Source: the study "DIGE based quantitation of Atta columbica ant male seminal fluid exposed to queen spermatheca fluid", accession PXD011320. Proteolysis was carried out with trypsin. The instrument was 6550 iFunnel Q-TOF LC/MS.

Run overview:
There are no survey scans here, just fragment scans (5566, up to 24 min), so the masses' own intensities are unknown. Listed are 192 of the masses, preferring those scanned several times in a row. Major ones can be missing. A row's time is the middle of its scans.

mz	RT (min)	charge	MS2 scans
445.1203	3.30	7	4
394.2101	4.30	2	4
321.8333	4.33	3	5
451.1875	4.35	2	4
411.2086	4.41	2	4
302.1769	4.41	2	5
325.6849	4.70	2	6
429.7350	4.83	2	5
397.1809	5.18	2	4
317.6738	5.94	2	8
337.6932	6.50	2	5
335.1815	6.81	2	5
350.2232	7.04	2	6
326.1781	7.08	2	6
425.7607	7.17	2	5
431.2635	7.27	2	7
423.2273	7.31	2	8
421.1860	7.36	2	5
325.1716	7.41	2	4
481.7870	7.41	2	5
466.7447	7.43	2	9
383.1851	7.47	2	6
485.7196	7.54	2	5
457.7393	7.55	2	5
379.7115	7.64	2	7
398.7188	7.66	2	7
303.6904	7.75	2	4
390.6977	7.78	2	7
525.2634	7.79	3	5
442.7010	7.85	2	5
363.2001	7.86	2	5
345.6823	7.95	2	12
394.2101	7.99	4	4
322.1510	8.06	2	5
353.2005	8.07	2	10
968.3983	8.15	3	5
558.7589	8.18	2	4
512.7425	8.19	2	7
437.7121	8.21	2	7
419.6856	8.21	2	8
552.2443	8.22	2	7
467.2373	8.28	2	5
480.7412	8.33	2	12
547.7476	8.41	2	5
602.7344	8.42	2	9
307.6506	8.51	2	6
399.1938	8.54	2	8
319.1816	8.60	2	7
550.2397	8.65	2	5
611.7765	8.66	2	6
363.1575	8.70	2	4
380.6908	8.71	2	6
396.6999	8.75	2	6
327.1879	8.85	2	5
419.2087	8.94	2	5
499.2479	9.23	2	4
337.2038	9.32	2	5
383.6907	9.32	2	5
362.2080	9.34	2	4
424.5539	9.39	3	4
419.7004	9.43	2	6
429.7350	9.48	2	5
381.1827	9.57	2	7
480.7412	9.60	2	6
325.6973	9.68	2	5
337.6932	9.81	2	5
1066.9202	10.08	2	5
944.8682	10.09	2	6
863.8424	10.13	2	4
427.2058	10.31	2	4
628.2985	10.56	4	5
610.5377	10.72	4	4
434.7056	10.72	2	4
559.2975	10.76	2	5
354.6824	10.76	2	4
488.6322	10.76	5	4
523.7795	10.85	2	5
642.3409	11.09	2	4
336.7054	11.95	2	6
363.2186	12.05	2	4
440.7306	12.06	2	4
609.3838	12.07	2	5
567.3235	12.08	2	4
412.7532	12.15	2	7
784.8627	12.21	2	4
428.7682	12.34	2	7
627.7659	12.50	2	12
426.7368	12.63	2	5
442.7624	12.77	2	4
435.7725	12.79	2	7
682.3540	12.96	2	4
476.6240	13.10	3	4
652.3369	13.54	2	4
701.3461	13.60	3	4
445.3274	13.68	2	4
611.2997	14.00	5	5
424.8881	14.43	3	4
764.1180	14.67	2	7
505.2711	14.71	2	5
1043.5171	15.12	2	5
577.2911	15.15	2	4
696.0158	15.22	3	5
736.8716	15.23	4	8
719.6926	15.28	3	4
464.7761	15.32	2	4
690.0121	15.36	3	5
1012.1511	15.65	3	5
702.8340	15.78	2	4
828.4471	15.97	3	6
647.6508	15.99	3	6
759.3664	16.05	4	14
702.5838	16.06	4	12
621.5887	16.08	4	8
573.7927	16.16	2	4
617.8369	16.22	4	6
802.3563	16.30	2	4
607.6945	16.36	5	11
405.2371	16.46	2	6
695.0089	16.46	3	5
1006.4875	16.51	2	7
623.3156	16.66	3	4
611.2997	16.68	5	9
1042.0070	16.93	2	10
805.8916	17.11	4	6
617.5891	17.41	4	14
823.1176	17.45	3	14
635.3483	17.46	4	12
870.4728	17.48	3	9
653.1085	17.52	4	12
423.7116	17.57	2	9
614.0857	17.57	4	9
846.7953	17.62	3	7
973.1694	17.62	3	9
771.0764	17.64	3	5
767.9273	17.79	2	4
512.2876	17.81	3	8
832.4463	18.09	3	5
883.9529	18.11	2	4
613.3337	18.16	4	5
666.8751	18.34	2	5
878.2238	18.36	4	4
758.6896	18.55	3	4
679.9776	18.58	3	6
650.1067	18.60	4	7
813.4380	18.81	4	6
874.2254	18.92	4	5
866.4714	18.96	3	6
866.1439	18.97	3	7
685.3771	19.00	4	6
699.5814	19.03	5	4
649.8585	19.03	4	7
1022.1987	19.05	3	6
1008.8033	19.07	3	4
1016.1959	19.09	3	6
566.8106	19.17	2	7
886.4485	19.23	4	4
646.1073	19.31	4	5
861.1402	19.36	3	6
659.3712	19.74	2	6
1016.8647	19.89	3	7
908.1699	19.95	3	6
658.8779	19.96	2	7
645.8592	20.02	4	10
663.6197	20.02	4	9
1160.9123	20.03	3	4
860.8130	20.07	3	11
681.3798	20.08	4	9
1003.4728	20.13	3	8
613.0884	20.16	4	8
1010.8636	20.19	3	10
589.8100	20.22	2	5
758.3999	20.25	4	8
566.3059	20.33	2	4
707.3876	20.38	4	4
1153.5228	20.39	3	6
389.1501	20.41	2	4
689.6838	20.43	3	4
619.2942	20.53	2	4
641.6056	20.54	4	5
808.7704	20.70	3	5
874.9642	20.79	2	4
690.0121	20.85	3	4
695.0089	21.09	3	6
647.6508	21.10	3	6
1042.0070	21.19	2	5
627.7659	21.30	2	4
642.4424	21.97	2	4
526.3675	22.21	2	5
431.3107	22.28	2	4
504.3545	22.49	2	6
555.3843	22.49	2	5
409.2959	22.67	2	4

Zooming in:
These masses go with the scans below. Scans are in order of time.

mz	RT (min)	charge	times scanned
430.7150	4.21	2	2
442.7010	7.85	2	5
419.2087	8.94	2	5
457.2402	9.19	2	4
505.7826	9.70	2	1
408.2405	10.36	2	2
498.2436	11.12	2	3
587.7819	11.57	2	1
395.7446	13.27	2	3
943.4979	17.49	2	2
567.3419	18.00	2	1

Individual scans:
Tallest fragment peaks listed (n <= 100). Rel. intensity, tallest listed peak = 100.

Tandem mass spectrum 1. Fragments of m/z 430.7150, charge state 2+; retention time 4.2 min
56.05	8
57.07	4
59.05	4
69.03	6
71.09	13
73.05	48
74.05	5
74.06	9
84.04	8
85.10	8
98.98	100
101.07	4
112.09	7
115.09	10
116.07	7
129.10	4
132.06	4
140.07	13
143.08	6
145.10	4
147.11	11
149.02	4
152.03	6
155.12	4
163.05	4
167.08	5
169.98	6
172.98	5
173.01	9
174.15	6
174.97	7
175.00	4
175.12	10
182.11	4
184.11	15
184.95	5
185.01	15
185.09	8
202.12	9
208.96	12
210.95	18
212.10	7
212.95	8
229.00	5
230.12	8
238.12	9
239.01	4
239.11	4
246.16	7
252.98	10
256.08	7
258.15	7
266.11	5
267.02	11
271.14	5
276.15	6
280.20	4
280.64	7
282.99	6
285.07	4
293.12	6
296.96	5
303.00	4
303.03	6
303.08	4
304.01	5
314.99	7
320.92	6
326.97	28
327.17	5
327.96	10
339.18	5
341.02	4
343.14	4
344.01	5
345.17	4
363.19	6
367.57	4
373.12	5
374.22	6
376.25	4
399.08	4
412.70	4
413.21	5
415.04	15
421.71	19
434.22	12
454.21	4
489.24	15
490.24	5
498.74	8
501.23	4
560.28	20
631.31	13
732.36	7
Peak identities:
- y5, 560.28
- p-H2O++, 421.71
- y4, 489.24
- y6, 631.31
- y1, 175.12
- immonium T, 74.06
- a2, 202.12
- b2, 230.12
- y2, 246.16
- y7, 732.36
- y5++, 280.64
- b2-H2O, 212.10
- immonium R-NH3, 112.09
- y3, 374.22
- a1, 101.07
Candidate sequences:
#1 QTAADQAR (0.95)

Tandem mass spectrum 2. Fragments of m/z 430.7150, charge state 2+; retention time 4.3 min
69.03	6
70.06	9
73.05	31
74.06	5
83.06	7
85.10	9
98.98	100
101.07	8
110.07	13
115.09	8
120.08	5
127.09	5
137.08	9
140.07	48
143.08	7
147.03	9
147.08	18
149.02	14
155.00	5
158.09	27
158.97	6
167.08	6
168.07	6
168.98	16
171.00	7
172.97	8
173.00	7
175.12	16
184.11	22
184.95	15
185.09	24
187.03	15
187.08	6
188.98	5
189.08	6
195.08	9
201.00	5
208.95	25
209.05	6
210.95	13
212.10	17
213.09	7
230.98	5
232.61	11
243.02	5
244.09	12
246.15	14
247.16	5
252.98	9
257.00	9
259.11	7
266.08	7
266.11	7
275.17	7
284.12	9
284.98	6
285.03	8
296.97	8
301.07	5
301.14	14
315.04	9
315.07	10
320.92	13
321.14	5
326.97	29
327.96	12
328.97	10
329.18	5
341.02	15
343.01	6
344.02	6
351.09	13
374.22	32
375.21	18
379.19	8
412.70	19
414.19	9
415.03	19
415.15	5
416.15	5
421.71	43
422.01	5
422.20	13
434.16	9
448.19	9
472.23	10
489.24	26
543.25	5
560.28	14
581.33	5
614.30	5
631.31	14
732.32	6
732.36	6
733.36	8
Same precursor as scan 1 and at about the same time. The peaks in common include scan 1's y1, y2, y3, y4, y5, y6 and y7.
Peak identities:
- p-H2O++, 421.71
- y3, 374.22
- y1-NH3, 158.09
- y4, 489.24
- b2-H2O, 212.10
- y1, 175.12
- y6, 631.31
- y2, 246.15
- y5, 560.28
- p-NH3++, 422.20
- b3-NH3, 284.12
- a1, 101.07
- b2-NH3, 213.09
- y7, 732.36
- y5-NH3, 543.25
- y6-NH3, 614.30
Candidate sequences:
#1 QTAADQAR (0.99)

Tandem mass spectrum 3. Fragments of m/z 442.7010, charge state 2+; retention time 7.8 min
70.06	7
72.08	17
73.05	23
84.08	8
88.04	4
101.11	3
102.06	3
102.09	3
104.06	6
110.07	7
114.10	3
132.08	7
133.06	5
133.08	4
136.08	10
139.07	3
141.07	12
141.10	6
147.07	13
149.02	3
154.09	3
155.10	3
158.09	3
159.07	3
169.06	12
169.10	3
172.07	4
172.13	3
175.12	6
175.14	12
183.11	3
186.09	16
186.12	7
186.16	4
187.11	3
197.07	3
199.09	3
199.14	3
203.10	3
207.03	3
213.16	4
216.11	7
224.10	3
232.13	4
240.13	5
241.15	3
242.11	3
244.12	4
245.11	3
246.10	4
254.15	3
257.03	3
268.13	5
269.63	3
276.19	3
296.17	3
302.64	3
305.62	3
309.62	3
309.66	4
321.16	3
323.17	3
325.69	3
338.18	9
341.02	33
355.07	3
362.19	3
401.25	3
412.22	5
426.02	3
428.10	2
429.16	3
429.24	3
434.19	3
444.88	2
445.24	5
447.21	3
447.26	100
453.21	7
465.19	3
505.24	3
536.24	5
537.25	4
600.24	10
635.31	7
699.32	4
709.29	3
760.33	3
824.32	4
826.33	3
Peak identities:
- immonium V, 72.08
- b2, 186.09
- b2-NH3, 169.06
- immonium Y, 136.08
- y4, 600.24
- y2, 338.18
- y3, 453.21
- immonium M, 104.06
- y1, 175.12
- b3-NH3, 268.13
- y5, 699.32
- immonium D, 88.04
- a2, 158.09
- y2-NH3, 321.16
- p-NH3++, 434.19
Candidate sequences:
#1 ANVM(+15.99)DYR (0.99)

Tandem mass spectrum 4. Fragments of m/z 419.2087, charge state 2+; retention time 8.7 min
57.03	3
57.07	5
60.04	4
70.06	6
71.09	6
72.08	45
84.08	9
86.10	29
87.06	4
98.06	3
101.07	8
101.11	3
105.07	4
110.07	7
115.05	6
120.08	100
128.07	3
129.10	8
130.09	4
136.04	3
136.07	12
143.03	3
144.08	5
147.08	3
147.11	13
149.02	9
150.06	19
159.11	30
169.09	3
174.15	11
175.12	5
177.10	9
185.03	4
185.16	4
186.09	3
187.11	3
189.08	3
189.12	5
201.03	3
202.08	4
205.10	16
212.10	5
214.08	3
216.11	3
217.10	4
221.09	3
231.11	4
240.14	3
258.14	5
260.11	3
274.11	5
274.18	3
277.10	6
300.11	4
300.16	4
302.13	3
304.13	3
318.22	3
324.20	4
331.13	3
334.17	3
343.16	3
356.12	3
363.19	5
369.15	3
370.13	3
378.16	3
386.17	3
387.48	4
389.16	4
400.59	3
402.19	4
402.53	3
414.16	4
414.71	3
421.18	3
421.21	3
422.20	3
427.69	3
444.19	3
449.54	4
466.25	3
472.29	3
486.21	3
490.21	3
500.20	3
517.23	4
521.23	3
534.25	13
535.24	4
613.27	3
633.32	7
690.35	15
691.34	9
Peak identities:
- immonium F, 120.08
- immonium V, 72.08
- b2, 205.10
- y7, 690.35
- y1, 147.11
- y5, 534.25
- immonium K-NH3, 84.08
- a2, 177.10
- y6, 633.32
- y2-H2O, 258.14
- y3, 363.19
- y1-NH3, 130.09
- immonium S, 60.04
- y5-NH3, 517.23
Candidate sequences:
#1 FGVNGSEK (0.98)

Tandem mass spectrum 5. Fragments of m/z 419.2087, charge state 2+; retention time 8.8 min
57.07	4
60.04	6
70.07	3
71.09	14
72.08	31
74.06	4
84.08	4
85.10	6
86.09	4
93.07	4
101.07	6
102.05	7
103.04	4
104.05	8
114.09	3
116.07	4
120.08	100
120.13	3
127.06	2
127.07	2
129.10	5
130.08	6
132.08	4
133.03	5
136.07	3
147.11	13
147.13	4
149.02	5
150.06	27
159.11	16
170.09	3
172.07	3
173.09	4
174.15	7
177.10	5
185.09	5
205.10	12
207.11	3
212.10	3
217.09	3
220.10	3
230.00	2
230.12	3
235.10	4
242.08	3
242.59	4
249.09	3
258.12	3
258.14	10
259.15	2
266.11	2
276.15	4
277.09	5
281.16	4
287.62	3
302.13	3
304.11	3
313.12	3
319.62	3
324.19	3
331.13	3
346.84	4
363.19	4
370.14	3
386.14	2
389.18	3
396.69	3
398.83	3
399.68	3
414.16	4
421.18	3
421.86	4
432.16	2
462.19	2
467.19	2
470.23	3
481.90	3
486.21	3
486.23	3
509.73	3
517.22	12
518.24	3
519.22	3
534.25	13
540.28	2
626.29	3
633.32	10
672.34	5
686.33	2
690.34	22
The same precursor as scan 4 and at about the same time. Shared peaks include that scan's b2, y1, y3, y5, y6 and y7.
Peak identities:
- immonium F, 120.08
- immonium V, 72.08
- y7, 690.34
- y1, 147.11
- y5, 534.25
- b2, 205.10
- y5-NH3, 517.22
- y2-H2O, 258.14
- y6, 633.32
- immonium E, 102.05
- y1-NH3, 130.08
- immonium S, 60.04
- a2, 177.10
- y7-H2O, 672.34
- immonium K-NH3, 84.08
- y2, 276.15
- y3, 363.19
Candidate sequences:
#1 FGVNGSEK (0.98)

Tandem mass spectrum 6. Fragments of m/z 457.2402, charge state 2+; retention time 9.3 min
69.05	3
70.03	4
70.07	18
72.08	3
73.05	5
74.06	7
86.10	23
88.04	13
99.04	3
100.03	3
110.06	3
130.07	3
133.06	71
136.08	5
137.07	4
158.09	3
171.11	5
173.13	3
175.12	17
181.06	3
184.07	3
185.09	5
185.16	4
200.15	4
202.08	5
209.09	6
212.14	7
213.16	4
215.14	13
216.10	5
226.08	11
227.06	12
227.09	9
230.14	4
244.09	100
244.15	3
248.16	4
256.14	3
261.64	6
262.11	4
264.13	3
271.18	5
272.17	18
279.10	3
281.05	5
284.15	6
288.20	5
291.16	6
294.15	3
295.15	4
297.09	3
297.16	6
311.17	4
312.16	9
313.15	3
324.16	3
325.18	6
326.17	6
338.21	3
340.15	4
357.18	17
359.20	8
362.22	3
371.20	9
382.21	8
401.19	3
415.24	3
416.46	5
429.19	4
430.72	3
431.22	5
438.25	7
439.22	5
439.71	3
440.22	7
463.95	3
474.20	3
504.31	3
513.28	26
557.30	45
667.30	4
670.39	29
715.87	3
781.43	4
Peak identities:
- b2, 244.09
- y5, 557.30
- y6, 670.39
- immonium L/I, 86.10
- y2, 272.17
- immonium P, 70.07
- b3, 357.18
- y1, 175.12
- a1, 88.04
- int. LT, 215.14
- b2-NH3, 227.06
- b2-H2O, 226.08
- y3, 359.20
- y4-H2O, 438.25
- immonium T, 74.06
- b4-H2O, 440.22
- y4-NH3, 439.22
- int. PS, 185.09
- a2, 216.10
- b3-NH3, 340.15
- y7-NH3, 781.43
- y1-NH3, 158.09
Candidate sequences:
#1 DQLTPSPR (0.95)

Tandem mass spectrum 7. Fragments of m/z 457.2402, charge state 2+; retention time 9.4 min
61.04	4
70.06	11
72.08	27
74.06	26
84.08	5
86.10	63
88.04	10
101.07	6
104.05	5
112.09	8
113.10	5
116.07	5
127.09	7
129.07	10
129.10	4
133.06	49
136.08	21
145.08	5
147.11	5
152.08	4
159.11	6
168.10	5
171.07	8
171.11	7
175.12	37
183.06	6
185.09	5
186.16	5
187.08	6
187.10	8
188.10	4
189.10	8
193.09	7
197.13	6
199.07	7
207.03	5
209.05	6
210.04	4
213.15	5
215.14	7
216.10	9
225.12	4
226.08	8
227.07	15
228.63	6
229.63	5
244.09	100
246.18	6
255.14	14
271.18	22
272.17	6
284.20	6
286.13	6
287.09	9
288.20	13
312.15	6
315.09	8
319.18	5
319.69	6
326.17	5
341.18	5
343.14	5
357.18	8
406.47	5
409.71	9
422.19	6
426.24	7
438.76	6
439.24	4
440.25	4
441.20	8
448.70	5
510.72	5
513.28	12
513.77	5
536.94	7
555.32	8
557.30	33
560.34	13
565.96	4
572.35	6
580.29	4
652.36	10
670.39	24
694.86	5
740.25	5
Same precursor as scan 6 and at about the same time. The peaks in common include scan 6's b2, b3, y1, y2, y5 and y6.
Peak identities:
- b2, 244.09
- immonium L/I, 86.10
- y1, 175.12
- y5, 557.30
- y6, 670.39
- b2-NH3, 227.07
- y2-NH3, 255.14
- immonium P, 70.06
- a1, 88.04
- a2, 216.10
- immonium R-NH3, 112.09
- b2-H2O, 226.08
- b3, 357.18
- b4-NH3, 441.20
- y2, 272.17
- y4++, 228.63
- int. QLTP, 440.25
Candidate sequences:
#1 DQLTPSPR (0.95)

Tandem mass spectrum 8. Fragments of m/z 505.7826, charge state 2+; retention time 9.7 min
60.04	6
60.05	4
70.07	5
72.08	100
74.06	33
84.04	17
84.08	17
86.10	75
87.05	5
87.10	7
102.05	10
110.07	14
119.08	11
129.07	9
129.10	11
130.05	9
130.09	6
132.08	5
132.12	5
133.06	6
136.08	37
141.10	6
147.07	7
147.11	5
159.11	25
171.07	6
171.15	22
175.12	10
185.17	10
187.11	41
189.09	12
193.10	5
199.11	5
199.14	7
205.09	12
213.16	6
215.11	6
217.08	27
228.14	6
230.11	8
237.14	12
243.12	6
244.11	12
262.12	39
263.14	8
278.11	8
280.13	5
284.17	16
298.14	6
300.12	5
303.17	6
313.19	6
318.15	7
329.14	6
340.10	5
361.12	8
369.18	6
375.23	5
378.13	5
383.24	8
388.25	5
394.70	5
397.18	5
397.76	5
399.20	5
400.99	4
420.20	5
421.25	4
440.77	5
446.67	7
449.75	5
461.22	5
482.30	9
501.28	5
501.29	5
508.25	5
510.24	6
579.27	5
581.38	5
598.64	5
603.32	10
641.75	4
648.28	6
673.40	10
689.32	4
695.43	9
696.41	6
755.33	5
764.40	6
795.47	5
Peak identities:
- immonium V, 72.08
- a1, 74.06
- b2, 217.08
- immonium K-NH3, 84.08
- y2, 284.17
- immonium H, 110.07
- a2, 189.09
- y1-H2O, 129.10
- y4, 482.30
- y6, 695.43
- y3, 383.24
- int. VNV, 313.19
- b3-H2O, 298.14
- int. DVN, 329.14
- y1-NH3, 130.09
- y5, 581.38
Candidate sequences:
#1 TDVNVVVHK (0.80)

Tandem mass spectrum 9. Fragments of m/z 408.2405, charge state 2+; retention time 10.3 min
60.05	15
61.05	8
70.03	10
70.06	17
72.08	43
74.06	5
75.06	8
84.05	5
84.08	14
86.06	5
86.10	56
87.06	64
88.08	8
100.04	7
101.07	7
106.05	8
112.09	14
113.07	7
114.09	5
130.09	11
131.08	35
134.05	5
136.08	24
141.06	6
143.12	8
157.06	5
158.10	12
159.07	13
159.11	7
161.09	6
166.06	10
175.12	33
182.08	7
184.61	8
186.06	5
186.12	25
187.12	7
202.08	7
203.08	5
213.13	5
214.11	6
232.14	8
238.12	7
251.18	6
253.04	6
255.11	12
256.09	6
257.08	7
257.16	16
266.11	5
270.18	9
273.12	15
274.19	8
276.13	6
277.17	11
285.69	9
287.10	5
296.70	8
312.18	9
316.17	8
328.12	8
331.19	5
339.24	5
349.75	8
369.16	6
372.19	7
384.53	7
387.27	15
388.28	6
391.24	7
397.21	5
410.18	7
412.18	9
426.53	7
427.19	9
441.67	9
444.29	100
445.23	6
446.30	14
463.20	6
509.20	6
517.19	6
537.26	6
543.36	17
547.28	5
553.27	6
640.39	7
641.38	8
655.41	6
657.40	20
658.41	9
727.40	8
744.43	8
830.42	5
Peak identities:
- y4, 444.29
- immonium N, 87.06
- immonium L/I, 86.10
- immonium V, 72.08
- a2, 131.08
- y1, 175.12
- y6, 657.40
- y5, 543.36
- y2-NH3, 257.16
- b3, 273.12
- immonium S, 60.05
- y3, 387.27
- immonium R-NH3, 112.09
- b2, 159.07
- b3-H2O, 255.11
- y1-NH3, 158.10
- b5-NH3, 412.18
- int. VGL, 270.18
- y2, 274.19
- y7, 744.43
- y7-NH3, 727.40
- b4, 372.19
- b2-H2O, 141.06
- b3-NH3, 256.09
Candidate sequences:
#1 ASNVGLVR (0.99)

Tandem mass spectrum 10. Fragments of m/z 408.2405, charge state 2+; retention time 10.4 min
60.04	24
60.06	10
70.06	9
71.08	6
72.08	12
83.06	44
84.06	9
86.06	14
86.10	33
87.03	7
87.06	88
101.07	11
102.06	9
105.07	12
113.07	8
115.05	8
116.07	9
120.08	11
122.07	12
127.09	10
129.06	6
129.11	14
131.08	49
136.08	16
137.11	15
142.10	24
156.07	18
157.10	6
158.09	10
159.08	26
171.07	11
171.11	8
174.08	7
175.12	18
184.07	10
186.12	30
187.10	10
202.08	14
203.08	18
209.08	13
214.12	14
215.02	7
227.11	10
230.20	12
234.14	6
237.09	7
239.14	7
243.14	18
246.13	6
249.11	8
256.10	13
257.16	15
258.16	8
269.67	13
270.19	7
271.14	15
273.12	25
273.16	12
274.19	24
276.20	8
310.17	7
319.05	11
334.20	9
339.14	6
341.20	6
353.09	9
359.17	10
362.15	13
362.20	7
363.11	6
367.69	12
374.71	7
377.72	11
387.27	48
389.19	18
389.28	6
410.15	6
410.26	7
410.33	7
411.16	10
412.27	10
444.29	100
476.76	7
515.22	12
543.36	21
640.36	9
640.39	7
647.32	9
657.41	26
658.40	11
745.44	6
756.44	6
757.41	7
The same precursor as scan 9 and at about the same time. The peaks in common include that scan's b2, b3, y1, y2, y3, y4, y5 and y6.
Peak identities:
- y4, 444.29
- immonium N, 87.06
- a2, 131.08
- y3, 387.27
- immonium L/I, 86.10
- b2, 159.08
- y6, 657.41
- b3, 273.12
- y2, 274.19
- immonium S, 60.04
- y5, 543.36
- y1, 175.12
- y2-NH3, 257.16
- immonium V, 72.08
- y1-NH3, 158.09
- y6-NH3, 640.39
Candidate sequences:
#1 ASNVGLVR (0.99)

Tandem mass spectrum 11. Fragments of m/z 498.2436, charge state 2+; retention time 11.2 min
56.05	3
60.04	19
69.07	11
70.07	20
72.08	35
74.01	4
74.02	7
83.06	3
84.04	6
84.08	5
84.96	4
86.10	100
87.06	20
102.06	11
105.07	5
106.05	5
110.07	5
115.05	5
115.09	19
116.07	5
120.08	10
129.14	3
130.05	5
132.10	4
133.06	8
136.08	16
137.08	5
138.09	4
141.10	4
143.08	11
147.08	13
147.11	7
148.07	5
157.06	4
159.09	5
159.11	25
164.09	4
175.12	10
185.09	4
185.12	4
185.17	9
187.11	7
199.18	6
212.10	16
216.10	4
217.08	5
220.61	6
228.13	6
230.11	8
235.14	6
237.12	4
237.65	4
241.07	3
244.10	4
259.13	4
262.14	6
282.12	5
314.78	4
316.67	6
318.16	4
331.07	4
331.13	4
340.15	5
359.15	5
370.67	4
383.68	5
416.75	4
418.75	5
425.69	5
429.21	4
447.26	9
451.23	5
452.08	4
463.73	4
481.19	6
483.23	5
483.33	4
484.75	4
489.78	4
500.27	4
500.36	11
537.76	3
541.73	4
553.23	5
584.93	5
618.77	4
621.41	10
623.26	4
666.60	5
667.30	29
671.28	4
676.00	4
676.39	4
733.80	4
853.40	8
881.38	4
Peak identities:
- immonium V, 72.08
- y5, 667.30
- a2, 115.09
- immonium S, 60.04
- b3-H2O, 212.10
- b2, 143.08
- immonium E, 102.06
- y1, 175.12
- immonium F, 120.08
- y7, 853.40
- b3, 230.11
- immonium E-H2O, 84.04
- y3, 451.23
- y6++, 383.68
- y4-NH3++, 282.12
Candidate sequences:
#1 AASVSEEFR (0.35)

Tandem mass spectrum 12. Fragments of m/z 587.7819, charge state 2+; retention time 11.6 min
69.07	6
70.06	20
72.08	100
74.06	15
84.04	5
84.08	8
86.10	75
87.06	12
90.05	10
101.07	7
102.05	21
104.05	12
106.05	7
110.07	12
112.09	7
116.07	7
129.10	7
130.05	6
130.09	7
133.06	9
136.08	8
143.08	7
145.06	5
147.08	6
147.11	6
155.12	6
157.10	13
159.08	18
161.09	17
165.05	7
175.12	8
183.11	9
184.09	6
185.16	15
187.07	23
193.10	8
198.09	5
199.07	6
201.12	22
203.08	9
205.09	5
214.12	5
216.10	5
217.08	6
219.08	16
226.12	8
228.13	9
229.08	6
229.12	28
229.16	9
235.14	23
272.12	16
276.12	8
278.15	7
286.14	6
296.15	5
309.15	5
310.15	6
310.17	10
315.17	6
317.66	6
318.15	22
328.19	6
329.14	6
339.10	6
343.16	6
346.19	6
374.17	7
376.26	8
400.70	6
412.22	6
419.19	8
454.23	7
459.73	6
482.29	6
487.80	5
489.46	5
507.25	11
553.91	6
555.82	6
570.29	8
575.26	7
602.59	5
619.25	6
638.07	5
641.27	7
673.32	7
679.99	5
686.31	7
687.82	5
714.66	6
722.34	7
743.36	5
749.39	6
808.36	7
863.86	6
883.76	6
Peak identities:
- immonium V, 72.08
- b2, 229.12
- a2, 201.12
- a1, 102.05
- y2, 161.09
- int. AEA, 272.12
- y1, 90.05
- y3, 276.12
- b5-H2O, 454.23
- int. VDA, 286.14
- b3, 328.19
- int. VGSA, 315.17
- int. AGVD, 343.16
- int. AEAG, 329.14
- int. GSA-H2O, 198.09
- b8, 743.36
- int. GSA, 216.10
- immonium E-H2O, 84.04
Candidate sequences:
#1 EVVGSAEAGVDAA (0.65)

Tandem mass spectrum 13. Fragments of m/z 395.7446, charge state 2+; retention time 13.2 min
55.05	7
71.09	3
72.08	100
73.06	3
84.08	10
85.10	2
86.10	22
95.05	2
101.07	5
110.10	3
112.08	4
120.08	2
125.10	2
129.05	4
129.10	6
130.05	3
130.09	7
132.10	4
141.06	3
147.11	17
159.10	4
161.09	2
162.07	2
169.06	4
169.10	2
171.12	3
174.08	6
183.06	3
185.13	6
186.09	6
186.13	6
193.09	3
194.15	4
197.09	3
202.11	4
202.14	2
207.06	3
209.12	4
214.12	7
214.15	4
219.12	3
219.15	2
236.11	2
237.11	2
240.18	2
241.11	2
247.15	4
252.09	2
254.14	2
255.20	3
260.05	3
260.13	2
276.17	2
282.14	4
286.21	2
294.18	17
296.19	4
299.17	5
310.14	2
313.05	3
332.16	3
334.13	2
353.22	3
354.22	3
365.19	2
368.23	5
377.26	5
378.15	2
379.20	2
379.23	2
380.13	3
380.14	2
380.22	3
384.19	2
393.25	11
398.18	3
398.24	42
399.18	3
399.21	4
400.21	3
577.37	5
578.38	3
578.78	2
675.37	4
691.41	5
Peak identities:
- immonium V, 72.08
- b4, 398.24
- immonium L/I, 86.10
- y2, 294.18
- y1, 147.11
- y3, 393.25
- immonium K-NH3, 84.08
- b2, 214.12
- y1-NH3, 130.09
- y1-H2O, 129.10
- int. AI, 185.13
- int. NA, 186.09
- a2, 186.13
- y6, 691.41
- int. NAI, 299.17
- y5, 577.37
- b2-NH3, 197.09
- immonium F, 120.08
- y2-H2O, 276.17
Candidate sequences:
#1 VNAIVFK (0.90)

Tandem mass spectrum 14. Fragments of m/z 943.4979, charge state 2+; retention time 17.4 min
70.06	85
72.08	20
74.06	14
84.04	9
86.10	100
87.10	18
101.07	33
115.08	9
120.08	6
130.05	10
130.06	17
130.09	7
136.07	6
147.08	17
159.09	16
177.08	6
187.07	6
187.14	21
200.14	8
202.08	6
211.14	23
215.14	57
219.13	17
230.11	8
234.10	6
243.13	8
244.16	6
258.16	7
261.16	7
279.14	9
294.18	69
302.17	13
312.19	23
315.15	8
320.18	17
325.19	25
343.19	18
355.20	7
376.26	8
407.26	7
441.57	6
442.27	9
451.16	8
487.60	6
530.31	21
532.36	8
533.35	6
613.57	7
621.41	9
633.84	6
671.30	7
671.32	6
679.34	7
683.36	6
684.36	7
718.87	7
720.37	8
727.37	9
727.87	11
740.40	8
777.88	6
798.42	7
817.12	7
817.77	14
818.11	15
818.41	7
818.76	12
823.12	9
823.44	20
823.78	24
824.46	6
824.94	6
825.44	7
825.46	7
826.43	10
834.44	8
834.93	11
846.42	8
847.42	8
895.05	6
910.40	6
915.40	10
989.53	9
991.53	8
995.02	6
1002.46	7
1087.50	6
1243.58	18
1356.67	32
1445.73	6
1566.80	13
Peak identities:
- immonium L/I, 86.10
- immonium P, 70.06
- int. PIT-H2O, 294.18
- b2, 215.14
- immonium Q, 101.07
- b12, 1356.67
- b3-H2O, 325.19
- int. PIT, 312.19
- a2, 187.14
- y5, 530.31
- immonium V, 72.08
- b11, 1243.58
- b3, 343.19
- immonium L/I iso1, 87.10
- y2, 219.13
- y3, 320.18
- immonium T, 74.06
- y3-H2O, 302.17
- b14, 1566.80
- b13++ iso1, 727.87
- immonium E-H2O, 84.04
- b4, 442.27
- b13++, 727.37
- b15++, 834.44
- y7-H2O, 740.40
- b15-H2O++, 825.44
- immonium Y, 136.07
Candidate sequences:
#1 ITQVGSLYHEDLPITLS (0.99)

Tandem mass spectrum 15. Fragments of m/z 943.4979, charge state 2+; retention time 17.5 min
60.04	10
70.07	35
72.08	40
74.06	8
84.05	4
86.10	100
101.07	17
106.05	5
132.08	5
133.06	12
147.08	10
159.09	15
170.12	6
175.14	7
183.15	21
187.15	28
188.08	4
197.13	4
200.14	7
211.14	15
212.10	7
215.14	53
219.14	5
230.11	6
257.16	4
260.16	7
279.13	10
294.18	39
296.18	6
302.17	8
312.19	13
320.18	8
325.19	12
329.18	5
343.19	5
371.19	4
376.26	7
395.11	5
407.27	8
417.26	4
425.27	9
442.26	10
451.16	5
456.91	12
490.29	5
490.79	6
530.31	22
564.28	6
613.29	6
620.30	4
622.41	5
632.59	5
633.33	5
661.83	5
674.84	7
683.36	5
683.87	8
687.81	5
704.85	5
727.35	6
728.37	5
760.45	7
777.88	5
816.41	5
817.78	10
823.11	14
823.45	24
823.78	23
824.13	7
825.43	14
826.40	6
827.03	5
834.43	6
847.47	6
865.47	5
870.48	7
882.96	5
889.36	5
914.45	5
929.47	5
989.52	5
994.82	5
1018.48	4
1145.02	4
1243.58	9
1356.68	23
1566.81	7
Same precursor as scan 14 and at about the same time. The peaks in common include scan 14's b4, b11, b12, b14, b15++, y2, y3 and y5.
Peak identities:
- immonium L/I, 86.10
- b2, 215.14
- immonium V, 72.08
- int. PIT-H2O, 294.18
- immonium P, 70.07
- a2, 187.15
- b12, 1356.68
- y5, 530.31
- immonium Q, 101.07
- int. LP, 211.14
- b15-H2O++, 825.43
- int. PIT, 312.19
- b3-H2O, 325.19
- b4, 442.26
- immonium S, 60.04
- int. LPIT, 425.27
- b11, 1243.58
- immonium T, 74.06
- y3-H2O, 302.17
- y3, 320.18
- b14, 1566.81
- int. TQ-H2O, 212.10
- b15++, 834.43
- int. TQ, 230.11
- b11-H2O++, 613.29
- y2, 219.14
- y1, 106.05
- b3, 343.19
- int. TQV, 329.18
- immonium E-H2O, 84.05
- b2-H2O, 197.13
Candidate sequences:
#1 ITQVGSLYHEDLPITLS (0.99)

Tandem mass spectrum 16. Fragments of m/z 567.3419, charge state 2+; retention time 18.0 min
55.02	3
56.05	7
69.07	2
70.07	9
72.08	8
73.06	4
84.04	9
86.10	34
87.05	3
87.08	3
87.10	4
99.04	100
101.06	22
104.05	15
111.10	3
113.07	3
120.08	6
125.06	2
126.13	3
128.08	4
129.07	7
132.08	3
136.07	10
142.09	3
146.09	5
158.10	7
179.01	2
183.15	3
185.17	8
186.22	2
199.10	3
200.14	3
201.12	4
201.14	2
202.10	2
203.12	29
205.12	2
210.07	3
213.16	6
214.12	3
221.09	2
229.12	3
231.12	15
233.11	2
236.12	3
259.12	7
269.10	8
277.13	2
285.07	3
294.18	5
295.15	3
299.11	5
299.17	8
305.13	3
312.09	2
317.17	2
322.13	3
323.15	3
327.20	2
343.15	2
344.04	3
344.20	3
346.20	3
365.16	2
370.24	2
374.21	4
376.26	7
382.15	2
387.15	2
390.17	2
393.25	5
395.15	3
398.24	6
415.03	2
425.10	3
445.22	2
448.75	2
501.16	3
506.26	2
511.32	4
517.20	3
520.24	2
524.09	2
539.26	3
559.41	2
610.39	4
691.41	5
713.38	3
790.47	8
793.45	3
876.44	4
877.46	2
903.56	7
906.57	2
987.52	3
Peak identities:
- immonium L/I, 86.10
- a2, 203.12
- immonium M, 104.05
- b2, 231.12
- immonium V, 72.08
- int. NAI, 299.17
- y7, 790.47
- y8, 903.56
- int. LVNA, 398.24
- immonium F, 120.08
- y6, 691.41
- y2, 294.18
- y3, 393.25
- immonium L/I iso1, 87.10
- b3, 344.20
Candidate sequences:
#1 MVLVNAIVFK (0.50)

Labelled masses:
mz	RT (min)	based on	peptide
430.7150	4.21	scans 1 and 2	QTAADQAR
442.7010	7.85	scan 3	ANVM(+15.99)DYR
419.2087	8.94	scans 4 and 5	FGVNGSEK
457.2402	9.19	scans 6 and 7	DQLTPSPR
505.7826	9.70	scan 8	TDVNVVVHK (uncertain)
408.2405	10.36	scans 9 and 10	ASNVGLVR
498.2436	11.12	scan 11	AASVSEEFR (only a guess)
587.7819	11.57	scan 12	EVVGSAEAGVDAA (uncertain)
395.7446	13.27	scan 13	VNAIVFK
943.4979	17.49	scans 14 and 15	ITQVGSLYHEDLPITLS
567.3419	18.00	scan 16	MVLVNAIVFK (only a guess)